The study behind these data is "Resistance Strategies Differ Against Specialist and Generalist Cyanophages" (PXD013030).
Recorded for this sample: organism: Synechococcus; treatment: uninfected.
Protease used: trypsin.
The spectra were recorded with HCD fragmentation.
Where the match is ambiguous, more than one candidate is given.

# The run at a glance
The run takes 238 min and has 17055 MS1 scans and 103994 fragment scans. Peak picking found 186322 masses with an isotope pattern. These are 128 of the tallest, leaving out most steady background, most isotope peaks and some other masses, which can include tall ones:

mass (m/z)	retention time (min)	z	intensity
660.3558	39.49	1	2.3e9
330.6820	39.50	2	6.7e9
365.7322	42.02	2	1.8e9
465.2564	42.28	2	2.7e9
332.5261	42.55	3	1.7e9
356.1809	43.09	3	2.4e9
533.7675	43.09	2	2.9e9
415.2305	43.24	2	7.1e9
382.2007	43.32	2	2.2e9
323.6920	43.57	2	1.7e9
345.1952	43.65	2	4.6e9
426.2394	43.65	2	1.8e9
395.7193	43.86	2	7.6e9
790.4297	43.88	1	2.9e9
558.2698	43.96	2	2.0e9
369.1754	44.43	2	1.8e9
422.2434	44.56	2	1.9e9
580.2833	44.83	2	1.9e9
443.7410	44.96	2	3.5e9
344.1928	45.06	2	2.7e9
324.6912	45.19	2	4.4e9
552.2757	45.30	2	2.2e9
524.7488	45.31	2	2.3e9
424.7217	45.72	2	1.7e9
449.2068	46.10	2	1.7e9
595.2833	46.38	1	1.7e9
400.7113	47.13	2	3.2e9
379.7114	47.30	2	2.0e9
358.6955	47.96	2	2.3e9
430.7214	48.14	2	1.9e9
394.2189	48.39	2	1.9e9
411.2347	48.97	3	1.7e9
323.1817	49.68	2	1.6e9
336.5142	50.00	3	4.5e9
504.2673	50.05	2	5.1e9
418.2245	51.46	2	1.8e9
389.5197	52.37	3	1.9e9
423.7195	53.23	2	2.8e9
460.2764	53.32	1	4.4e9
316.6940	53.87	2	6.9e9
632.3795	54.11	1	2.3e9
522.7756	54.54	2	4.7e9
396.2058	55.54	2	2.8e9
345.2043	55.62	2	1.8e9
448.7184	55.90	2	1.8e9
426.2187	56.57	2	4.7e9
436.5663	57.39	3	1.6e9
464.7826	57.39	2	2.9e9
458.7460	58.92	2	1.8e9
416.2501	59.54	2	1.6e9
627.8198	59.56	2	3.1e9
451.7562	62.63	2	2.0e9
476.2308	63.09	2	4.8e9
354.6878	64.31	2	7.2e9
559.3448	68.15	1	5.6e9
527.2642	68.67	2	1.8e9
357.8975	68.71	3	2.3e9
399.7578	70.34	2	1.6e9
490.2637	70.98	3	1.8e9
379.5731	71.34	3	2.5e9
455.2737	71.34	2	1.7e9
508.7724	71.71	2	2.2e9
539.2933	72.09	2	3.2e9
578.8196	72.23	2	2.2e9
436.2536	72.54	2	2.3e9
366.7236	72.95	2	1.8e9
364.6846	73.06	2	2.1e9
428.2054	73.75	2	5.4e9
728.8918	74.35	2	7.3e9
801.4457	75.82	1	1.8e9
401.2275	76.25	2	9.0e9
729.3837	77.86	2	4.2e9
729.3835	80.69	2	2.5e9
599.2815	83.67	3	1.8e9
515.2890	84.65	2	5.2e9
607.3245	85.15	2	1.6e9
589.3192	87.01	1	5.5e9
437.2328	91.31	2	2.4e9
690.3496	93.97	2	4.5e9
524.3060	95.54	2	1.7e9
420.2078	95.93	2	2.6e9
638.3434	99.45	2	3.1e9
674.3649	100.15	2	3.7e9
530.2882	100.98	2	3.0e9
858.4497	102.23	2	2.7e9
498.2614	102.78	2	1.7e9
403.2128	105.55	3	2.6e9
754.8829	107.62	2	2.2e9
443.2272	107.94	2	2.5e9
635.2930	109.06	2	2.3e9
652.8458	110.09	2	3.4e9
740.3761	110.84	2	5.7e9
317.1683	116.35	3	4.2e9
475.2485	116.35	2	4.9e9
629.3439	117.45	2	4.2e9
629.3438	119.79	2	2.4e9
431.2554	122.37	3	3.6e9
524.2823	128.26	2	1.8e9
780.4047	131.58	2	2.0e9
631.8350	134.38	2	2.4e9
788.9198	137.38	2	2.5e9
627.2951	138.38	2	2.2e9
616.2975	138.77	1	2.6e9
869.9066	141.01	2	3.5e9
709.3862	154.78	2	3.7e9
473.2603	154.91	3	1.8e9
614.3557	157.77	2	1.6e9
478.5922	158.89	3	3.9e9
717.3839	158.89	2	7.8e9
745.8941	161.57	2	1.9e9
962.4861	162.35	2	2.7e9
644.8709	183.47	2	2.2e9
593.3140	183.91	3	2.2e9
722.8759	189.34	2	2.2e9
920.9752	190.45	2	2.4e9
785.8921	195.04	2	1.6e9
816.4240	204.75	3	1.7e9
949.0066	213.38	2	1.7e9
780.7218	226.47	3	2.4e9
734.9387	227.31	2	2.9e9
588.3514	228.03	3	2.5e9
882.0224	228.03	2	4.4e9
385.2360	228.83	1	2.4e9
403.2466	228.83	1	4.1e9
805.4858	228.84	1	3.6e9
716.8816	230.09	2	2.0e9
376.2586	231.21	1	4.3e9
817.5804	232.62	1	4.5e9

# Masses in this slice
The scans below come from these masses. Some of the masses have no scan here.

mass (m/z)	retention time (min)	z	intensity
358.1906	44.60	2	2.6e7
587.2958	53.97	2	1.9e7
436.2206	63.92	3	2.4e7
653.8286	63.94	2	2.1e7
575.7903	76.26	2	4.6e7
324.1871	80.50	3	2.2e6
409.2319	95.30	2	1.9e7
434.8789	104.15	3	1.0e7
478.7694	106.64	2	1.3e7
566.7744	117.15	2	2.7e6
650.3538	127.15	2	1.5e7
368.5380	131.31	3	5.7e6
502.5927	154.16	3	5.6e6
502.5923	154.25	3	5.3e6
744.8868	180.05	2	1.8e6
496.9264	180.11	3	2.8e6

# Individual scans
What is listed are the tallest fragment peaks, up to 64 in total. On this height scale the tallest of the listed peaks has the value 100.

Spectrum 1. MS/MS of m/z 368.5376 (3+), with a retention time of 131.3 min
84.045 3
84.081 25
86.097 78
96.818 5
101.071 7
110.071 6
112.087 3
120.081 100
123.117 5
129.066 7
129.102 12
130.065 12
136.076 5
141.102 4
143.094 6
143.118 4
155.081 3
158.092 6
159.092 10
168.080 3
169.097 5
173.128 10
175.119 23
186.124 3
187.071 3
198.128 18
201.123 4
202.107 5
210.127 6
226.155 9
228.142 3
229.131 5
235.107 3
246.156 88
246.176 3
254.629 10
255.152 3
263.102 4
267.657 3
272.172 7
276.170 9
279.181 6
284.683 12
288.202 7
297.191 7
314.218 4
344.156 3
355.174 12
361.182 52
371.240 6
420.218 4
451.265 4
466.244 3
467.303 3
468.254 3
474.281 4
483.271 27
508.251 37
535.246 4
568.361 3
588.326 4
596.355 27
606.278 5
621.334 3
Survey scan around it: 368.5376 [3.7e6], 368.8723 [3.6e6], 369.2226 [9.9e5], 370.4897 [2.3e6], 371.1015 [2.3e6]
Fragment assignments: {"y1": 175.119, "y2": 246.156, "y3": 361.182, "y4": 508.251, "y4^2+": 254.629, "y5": 621.334, "b2": 226.155, "b3": 297.191, "b4": 483.271, "b5": 596.355, "y1-NH3": 158.092, "y2-NH3": 229.131, "y3-NH3": 344.156, "b3-H2O": 279.181, "b4-NH3": 466.244, "a5": 568.361, "internal-PA-CO": 141.102, "internal-PA": 169.097, "internal-DA": 187.071, "internal-FD-CO": 235.107, "internal-FD": 263.102, "internal-PAW": 355.174, "Imm-K-NH3": 84.081, "Imm-L/I": 86.097, "Imm-R-NH3": 112.087, "Imm-F": 120.081, "Imm-W": 159.092}
Best hit: KPAWLFDAR
How sure: 99%
Next best: none found

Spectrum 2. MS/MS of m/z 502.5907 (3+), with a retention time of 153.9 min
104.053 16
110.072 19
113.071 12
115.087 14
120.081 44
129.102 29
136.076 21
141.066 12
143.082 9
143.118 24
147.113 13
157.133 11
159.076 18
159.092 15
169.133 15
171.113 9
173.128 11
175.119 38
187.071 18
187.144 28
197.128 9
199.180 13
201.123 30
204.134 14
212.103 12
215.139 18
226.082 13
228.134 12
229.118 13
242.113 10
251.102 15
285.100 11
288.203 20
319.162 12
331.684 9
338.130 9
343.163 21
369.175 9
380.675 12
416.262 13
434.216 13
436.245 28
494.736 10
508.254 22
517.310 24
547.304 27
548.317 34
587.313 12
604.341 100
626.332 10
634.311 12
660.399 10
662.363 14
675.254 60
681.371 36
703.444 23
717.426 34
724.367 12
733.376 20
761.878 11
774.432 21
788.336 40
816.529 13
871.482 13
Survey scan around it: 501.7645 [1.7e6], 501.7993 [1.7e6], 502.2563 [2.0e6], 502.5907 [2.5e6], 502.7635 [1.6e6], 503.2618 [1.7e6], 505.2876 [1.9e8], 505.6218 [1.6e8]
Fragment assignments: {"y1": 175.119, "y3": 416.262, "y4": 517.310, "y5": 604.341, "y6": 717.426, "b2": 285.100, "b5": 675.254, "b5^2+": 338.130, "b6": 788.336, "b8^2+": 494.736, "y5-NH3": 587.313, "Imm-M": 104.053, "Imm-H": 110.072, "Imm-F": 120.081}
Best hit: M[Oxidation]HFQDIISTLQR picked at isotope +1
How sure: 95%
Next best: none found

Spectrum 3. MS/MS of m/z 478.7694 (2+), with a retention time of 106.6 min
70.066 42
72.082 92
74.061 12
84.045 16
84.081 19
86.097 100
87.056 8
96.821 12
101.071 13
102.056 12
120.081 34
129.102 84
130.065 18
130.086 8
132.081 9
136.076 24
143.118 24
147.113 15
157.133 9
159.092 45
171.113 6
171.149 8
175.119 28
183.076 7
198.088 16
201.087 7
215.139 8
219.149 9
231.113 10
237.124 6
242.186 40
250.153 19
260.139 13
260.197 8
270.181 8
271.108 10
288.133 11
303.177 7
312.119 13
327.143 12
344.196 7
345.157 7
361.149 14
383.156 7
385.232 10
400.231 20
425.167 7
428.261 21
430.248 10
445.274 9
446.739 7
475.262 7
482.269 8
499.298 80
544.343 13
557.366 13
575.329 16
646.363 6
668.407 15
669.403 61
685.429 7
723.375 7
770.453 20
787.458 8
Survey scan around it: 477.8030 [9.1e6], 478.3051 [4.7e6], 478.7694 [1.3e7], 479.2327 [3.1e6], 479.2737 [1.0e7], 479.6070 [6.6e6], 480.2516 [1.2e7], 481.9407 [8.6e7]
Fragment assignments: {"y1": 175.119, "y2": 303.177, "y4": 499.298, "y4^2+": 250.153, "y6": 669.403, "y7": 770.453, "b2": 288.133, "b3": 345.157, "y4-NH3": 482.269, "b3-H2O": 327.143, "a2": 260.139, "internal-GI-CO": 143.118, "internal-GI": 171.113, "Imm-P": 70.066, "Imm-V": 72.082, "Imm-T": 74.061, "Imm-Q-NH3": 84.045, "Imm-L/I": 86.097, "Imm-Q": 101.071, "Imm-W": 159.092}
Best hit: WTGIPVQR
How sure: 99%
Next best: none found

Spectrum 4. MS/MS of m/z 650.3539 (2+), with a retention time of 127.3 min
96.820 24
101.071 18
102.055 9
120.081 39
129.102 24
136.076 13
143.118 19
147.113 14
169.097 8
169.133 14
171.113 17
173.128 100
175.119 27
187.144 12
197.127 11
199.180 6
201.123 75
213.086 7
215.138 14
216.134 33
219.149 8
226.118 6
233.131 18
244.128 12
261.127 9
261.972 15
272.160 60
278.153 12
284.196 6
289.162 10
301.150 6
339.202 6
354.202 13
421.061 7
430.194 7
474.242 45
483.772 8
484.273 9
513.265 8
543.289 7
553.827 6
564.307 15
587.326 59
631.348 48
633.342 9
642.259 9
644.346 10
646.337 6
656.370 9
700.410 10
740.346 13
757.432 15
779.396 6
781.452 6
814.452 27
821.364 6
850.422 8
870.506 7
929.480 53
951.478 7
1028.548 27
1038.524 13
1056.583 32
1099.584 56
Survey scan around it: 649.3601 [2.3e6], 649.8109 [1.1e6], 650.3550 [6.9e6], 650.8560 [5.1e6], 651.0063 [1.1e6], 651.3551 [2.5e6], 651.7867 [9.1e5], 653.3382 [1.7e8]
Fragment assignments: {"y1": 175.119, "y2": 289.162, "y4": 474.242, "y5": 587.326, "y6": 700.410, "y7": 814.452, "y8": 929.480, "y9": 1028.548, "y10": 1099.584, "b2": 201.123, "b3": 272.160, "a2": 173.128, "internal-VA-CO": 143.118, "internal-VA": 171.113, "internal-ILG": 284.196, "Imm-Q": 101.071}
Best hit: TVAVDNILGQNR
How sure: 99%
Next best: none found

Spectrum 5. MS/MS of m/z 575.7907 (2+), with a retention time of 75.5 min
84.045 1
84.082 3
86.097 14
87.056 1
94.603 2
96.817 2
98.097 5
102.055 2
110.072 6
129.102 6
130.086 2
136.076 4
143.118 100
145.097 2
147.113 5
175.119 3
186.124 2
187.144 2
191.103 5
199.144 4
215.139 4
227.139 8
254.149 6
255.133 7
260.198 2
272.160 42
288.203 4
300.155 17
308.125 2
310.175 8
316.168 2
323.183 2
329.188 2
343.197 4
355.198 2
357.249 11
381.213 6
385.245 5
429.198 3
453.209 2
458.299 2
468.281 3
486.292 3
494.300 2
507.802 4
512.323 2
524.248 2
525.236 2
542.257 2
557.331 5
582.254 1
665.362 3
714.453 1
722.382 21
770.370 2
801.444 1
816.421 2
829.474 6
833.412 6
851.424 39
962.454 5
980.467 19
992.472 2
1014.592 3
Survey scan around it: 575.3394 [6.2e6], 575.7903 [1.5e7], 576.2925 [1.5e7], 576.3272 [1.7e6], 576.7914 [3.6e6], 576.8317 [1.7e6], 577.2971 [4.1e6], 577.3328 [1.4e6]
Fragment assignments: {"y1": 147.113, "y2": 310.175, "y3": 381.213, "y4": 494.300, "y6": 665.362, "y7": 722.382, "y8": 851.424, "y9": 980.467, "b2": 300.155, "b3": 429.198, "b7": 770.370, "y1-H2O": 129.102, "y1-NH3": 130.086, "y8-H2O": 833.412, "y9-H2O": 962.454, "a1": 143.118, "a2": 272.160, "Imm-E-H2O": 84.045, "Imm-K-NH3": 84.082, "Imm-L/I": 86.097, "Imm-N": 87.056, "Imm-E": 102.055, "Imm-Y": 136.076}
Best hit: [Carbamidomethyl]-LEEGGNLAYK
How sure: 80%
Next best: none found

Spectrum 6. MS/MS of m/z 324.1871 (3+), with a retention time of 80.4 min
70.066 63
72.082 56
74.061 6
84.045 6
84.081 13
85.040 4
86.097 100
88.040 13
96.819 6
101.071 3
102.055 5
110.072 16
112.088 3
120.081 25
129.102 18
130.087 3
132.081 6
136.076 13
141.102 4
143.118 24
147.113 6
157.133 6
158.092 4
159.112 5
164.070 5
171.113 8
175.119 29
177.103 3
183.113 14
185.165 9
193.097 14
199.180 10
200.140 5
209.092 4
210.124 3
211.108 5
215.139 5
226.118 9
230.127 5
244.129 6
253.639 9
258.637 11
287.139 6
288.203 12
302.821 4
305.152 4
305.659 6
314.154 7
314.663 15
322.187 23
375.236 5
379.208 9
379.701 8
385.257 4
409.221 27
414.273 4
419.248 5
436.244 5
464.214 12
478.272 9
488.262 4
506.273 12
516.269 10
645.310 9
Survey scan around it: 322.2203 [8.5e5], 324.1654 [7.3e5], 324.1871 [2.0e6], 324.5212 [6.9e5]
Fragment assignments: {"y1": 175.119, "y2": 322.187, "y3": 379.208, "y4": 516.269, "y4^2+": 258.637, "y5": 645.310, "y6^2+": 379.701, "y7^2+": 436.244, "y1-NH3": 158.092, "y5-H2O^2+": 314.154, "a2": 185.165, "Imm-V": 72.082, "Imm-E-H2O": 84.045, "Imm-L/I": 86.097, "Imm-E": 102.055, "Imm-H": 110.072, "Imm-R-NH3": 112.088, "Imm-F": 120.081}
Best hit: VLIEHGFR
How sure: 99%
Next best: none found

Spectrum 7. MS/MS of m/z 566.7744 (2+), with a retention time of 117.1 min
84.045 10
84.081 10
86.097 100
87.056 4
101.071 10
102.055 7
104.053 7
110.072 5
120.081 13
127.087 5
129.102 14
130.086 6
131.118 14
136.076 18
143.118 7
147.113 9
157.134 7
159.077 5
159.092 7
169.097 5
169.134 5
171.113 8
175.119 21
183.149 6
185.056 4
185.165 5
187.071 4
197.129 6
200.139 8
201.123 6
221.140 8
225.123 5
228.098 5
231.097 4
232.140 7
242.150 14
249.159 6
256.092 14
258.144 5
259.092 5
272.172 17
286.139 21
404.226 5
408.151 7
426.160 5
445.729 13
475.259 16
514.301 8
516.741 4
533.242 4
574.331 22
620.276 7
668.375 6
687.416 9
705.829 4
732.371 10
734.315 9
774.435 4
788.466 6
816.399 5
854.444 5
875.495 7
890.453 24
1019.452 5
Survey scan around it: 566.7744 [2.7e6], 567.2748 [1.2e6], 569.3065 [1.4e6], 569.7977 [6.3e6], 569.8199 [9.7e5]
Fragment assignments: {"y1": 175.119, "y2": 232.140, "y4": 533.242, "y5": 620.276, "y6": 734.315, "y9": 1019.452, "b2": 171.113, "b3": 286.139, "a2": 143.118, "a3": 258.144, "Imm-L/I": 86.097, "Imm-N": 87.056, "Imm-W": 159.092}
Best hit: LGDLNSWDGR
How sure: 99%
Next best: none found

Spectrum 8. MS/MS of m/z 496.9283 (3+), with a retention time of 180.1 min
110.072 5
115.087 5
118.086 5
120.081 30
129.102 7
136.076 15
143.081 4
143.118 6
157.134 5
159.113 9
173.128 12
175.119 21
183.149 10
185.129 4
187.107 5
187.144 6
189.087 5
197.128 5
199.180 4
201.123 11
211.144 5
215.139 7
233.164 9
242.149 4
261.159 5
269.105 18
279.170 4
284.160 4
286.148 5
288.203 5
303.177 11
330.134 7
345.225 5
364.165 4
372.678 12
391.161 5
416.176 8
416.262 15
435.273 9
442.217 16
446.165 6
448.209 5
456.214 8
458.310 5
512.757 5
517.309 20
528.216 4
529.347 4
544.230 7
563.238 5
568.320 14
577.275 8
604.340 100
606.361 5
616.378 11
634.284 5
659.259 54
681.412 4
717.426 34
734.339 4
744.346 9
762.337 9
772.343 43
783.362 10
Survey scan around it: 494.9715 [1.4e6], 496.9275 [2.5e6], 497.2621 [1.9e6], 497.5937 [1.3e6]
Fragment assignments: {"y1": 175.119, "y2": 303.177, "y3": 416.262, "y4": 517.309, "y5": 604.340, "y6": 717.426, "b2": 269.105, "b3": 416.176, "b4": 544.230, "b5": 659.259, "b5^2+": 330.134, "b6": 772.343, "y2-NH3": 286.148, "a6": 744.346, "internal-IS-CO": 173.128, "internal-TL-CO": 187.144, "internal-ST": 189.087, "internal-TL-H2O": 197.128, "internal-IS": 201.123, "internal-TL": 215.139, "internal-LQ": 242.149, "internal-FQD": 391.161, "internal-HFQD": 528.216, "Imm-H": 110.072, "Imm-F": 120.081}
Best hit: MHFQDIISTLQR
How sure: 90%
Next best: none found

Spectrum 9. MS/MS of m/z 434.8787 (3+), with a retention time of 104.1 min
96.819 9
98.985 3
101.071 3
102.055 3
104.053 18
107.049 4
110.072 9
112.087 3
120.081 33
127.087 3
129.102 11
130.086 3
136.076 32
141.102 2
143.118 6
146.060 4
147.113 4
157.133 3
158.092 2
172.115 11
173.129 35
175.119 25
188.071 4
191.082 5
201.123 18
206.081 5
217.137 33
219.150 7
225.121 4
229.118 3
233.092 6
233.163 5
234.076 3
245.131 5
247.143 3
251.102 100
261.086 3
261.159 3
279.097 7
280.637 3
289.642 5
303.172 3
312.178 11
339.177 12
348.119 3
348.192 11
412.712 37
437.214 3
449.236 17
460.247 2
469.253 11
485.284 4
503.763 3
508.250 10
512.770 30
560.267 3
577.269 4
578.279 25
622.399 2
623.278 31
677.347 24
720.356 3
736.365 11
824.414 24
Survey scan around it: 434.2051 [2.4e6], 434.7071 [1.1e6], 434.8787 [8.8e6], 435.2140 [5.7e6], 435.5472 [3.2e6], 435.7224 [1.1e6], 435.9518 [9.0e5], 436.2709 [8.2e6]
Fragment assignments: {"y1": 175.119, "y2": 312.178, "y3": 449.236, "y3^2+": 225.121, "y4": 578.279, "y4^2+": 289.642, "y5": 677.347, "y5^2+": 339.177, "y6": 824.414, "y6^2+": 412.712, "y7^2+": 469.253, "y8^2+": 512.770, "b2": 279.097, "y1-NH3": 158.092, "y4-H2O": 560.267, "y4-H2O^2+": 280.637, "y7-H2O^2+": 460.247, "y8-H2O^2+": 503.763, "b2-H2O": 261.086, "b3-H2O": 348.119, "a2": 251.102, "internal-SL-CO": 173.129, "internal-SL": 201.123, "internal-FV-CO": 219.150, "internal-VE": 229.118, "internal-LF-CO": 233.163, "internal-FV": 247.143, "internal-LF": 261.159, "internal-SLF": 348.192, "Imm-E": 102.055, "Imm-H": 110.072, "Imm-R-NH3": 112.087, "Imm-F": 120.081, "Imm-Y": 136.076}
Best hit: DYSLFVEHHR
How sure: 99%
Next best: none found

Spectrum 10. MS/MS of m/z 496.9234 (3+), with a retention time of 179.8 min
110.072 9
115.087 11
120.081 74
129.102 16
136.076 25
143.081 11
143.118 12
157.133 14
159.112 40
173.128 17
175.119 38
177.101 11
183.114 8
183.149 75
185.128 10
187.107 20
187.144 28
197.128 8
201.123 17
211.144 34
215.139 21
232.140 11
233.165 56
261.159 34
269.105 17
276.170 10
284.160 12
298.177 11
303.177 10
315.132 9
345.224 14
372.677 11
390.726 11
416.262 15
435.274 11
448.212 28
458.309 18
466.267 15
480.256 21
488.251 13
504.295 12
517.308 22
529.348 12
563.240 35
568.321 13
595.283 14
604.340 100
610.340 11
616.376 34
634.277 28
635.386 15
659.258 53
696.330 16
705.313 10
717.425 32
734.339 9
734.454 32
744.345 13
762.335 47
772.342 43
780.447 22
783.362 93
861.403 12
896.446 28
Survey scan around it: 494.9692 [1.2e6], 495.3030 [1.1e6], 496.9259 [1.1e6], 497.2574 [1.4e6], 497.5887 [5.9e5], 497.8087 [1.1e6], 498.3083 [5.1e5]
The same precursor as scan 8 and at about the same time. The peaks in common include scan 8's b5, b6, y1, y2, y3, y4, y5 and y6.
Fragment assignments: {"y1": 175.119, "y2": 303.177, "y3": 416.262, "y4": 517.308, "y5": 604.340, "y6": 717.425, "b2": 269.105, "b5": 659.258, "b6": 772.342, "a6": 744.345, "Imm-H": 110.072, "Imm-F": 120.081}
Best hit: MHFQDIISTLQR
How sure: 99%
Next best: none found

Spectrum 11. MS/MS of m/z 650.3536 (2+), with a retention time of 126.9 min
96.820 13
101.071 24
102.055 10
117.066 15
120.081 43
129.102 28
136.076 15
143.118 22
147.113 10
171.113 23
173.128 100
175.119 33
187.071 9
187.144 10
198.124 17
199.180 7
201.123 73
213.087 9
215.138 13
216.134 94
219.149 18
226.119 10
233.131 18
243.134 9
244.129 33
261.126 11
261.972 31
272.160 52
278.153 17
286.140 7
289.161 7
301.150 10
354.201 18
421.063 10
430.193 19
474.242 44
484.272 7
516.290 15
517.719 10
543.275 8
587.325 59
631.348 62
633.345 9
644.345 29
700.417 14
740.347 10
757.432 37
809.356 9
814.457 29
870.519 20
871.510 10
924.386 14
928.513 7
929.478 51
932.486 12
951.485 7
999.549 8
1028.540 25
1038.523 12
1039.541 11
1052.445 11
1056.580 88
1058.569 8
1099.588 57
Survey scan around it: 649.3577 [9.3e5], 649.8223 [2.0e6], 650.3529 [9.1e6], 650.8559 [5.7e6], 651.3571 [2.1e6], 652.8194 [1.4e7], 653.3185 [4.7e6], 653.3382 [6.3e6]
The same precursor as scan 4 and at about the same time. Recurring here: scan 4's y2, y4, y5, y6, y7, y8, y9 and y10.
Fragment assignments: {"y1": 175.119, "y2": 289.161, "y4": 474.242, "y5": 587.325, "y6": 700.417, "y7": 814.457, "y8": 929.478, "y9": 1028.540, "y10": 1099.588, "b2": 201.123, "b3": 272.160, "a2": 173.128, "internal-AVD": 286.140, "Imm-Q": 101.071}
Best hit: TVAVDNILGQNR
How sure: 99%
Next best: none found

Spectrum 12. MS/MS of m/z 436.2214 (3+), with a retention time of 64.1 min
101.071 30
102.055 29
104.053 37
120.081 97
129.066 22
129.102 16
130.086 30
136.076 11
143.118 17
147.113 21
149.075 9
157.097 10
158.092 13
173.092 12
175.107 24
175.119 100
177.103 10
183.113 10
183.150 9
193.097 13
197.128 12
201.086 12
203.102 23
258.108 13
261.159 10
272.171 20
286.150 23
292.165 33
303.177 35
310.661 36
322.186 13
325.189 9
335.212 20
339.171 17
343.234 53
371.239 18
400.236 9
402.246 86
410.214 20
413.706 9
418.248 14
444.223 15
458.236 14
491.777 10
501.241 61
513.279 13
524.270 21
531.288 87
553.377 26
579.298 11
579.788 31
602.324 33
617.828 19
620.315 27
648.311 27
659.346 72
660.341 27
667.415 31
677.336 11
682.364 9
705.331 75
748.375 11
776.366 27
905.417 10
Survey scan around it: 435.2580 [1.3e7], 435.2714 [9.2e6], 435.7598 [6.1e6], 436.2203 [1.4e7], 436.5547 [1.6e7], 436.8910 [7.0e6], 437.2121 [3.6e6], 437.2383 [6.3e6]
Fragment assignments: {"y1": 175.119, "y2": 303.177, "y3": 402.246, "y4": 531.288, "y5": 602.324, "y6": 659.346, "b3^2+": 158.092, "b4": 444.223, "b5": 501.241, "b6": 648.311, "b7": 705.331, "b8": 776.366, "b9": 905.417, "y2-NH3": 286.150, "y4-H2O": 513.279, "a6": 620.315, "a7": 677.336, "a8": 748.375, "internal-GA": 129.066, "internal-AE-CO": 173.092, "internal-AE": 201.086, "internal-AEG": 258.108, "Imm-Q": 101.071, "Imm-E": 102.055, "Imm-F": 120.081}
Best hit: SRAEGFGAEVQR
How sure: 99%
Next best: none found

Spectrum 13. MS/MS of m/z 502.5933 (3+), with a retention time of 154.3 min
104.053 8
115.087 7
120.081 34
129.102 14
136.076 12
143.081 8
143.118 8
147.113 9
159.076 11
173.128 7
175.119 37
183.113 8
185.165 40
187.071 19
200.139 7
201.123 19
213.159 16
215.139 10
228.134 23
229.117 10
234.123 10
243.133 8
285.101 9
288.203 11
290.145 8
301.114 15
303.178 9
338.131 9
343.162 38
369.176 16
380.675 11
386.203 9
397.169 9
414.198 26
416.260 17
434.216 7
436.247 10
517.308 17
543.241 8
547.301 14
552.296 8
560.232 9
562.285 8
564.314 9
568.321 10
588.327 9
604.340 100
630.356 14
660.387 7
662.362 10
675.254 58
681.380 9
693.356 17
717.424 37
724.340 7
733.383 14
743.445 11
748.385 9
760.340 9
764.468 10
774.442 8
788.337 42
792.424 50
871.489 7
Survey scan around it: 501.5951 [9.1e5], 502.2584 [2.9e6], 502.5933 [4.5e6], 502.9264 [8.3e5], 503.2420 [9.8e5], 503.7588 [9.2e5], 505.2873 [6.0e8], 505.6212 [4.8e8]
Fragment assignments: {"y1": 175.119, "y2": 303.178, "y3": 416.260, "y4": 517.308, "y5": 604.340, "y6": 717.424, "b2": 285.101, "b4": 560.232, "b5": 675.254, "b5^2+": 338.131, "b6": 788.337, "b6-CH4SO": 724.340, "a6": 760.340, "Imm-M": 104.053, "Imm-F": 120.081}
Best hit: M[Oxidation]HFQDIISTLQR picked at isotope +1
How sure: 95%
Next best: none found

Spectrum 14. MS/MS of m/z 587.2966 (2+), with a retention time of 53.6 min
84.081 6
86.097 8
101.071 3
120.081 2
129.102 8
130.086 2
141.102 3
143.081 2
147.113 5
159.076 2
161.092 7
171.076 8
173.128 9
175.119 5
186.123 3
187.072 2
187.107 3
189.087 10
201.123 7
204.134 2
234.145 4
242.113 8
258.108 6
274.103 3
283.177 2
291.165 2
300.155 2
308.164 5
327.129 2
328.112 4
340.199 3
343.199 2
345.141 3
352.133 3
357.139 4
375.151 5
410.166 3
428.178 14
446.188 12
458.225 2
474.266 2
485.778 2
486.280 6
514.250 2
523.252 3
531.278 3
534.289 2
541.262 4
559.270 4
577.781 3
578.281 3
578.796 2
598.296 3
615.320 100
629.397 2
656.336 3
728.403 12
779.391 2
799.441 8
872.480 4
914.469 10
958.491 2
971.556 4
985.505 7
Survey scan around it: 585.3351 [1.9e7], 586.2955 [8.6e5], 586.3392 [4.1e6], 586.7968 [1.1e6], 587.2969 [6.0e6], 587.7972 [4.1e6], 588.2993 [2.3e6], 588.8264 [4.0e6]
Fragment assignments: {"y1": 175.119, "y5": 615.320, "y5^2+": 308.164, "y6": 728.403, "y7": 799.441, "y8": 914.469, "y9": 985.505, "b2": 189.087, "b4": 375.151, "b5": 446.188, "b6": 559.270, "y5-NH3": 598.296, "b2-H2O": 171.076, "b3-H2O": 242.113, "b4-H2O": 357.139, "b5-H2O": 428.178, "b6-H2O": 541.262, "a2": 161.092, "a6": 531.278, "internal-SA": 159.076, "internal-AD": 187.072, "internal-ADA": 258.108, "internal-SAD": 274.103, "internal-DAI": 300.155, "internal-SADA": 345.141, "Imm-L/I": 86.097, "Imm-Q": 101.071}
Best hit: TSADAIPQQSR
How sure: 99%
Next best: none found

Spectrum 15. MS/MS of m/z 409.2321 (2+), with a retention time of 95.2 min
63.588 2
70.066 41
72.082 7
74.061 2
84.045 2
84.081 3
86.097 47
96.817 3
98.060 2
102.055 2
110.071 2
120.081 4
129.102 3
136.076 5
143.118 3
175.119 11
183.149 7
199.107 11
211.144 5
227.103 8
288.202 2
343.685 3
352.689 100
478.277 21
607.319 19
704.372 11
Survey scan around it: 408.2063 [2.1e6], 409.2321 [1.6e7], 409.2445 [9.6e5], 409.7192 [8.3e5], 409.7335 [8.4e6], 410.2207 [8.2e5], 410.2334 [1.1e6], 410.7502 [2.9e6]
Fragment assignments: {"y1": 175.119, "y4": 478.277, "y5": 607.319, "y6": 704.372, "y6^2+": 352.689, "b2": 211.144, "y6-H2O^2+": 343.685, "a2": 183.149, "internal-PE-CO": 199.107, "internal-PE": 227.103, "Imm-P": 70.066, "Imm-V": 72.082, "Imm-E-H2O": 84.045, "Imm-L/I": 86.097, "Imm-E": 102.055, "Imm-F": 120.081}
Best hit: LPEGFVR
How sure: 95%
Next best: none found

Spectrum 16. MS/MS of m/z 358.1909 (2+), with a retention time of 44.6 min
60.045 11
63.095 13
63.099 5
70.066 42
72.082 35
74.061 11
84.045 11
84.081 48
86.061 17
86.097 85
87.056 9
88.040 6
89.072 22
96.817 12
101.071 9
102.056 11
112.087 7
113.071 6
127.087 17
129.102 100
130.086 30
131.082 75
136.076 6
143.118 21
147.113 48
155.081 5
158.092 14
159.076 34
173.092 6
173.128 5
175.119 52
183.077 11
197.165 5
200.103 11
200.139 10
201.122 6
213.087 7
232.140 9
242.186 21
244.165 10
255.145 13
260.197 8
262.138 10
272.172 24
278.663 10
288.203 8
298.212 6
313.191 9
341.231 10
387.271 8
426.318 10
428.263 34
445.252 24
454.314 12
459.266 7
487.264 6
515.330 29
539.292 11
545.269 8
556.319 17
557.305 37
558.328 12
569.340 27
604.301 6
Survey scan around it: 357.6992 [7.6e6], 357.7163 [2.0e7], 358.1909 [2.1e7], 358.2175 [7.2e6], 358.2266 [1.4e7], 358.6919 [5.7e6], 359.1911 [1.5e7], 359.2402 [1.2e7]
Fragment assignments: {"y1": 175.119, "y2": 272.172, "y4": 428.263, "y5": 557.305, "b2": 159.076, "y1-NH3": 158.092, "y2-NH3": 255.145, "y5-H2O": 539.292, "a1": 60.045, "a2": 131.082, "Imm-P": 70.066, "Imm-V": 72.082, "Imm-E-H2O": 84.045, "Imm-E": 102.056, "Imm-R-NH3": 112.087}
Best hit: SAEGVPR
How sure: 95%
Next best: none found

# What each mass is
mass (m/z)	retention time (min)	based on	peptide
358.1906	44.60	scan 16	SAEGVPR
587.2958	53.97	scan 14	TSADAIPQQSR
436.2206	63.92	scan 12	SRAEGFGAEVQR
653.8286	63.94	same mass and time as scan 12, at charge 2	SRAEGFGAEVQR
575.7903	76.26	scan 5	[Carbamidomethyl]-LEEGGNLAYK (uncertain)
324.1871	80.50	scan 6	VLIEHGFR
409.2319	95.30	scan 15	LPEGFVR
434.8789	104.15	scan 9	DYSLFVEHHR
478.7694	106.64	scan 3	WTGIPVQR
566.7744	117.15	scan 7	LGDLNSWDGR
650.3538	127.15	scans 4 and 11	TVAVDNILGQNR
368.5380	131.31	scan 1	KPAWLFDAR
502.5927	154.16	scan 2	M[Oxidation]HFQDIISTLQR picked at isotope +1
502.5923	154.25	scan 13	M[Oxidation]HFQDIISTLQR picked at isotope +1
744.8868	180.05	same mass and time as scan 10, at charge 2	MHFQDIISTLQR
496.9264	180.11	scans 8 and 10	MHFQDIISTLQR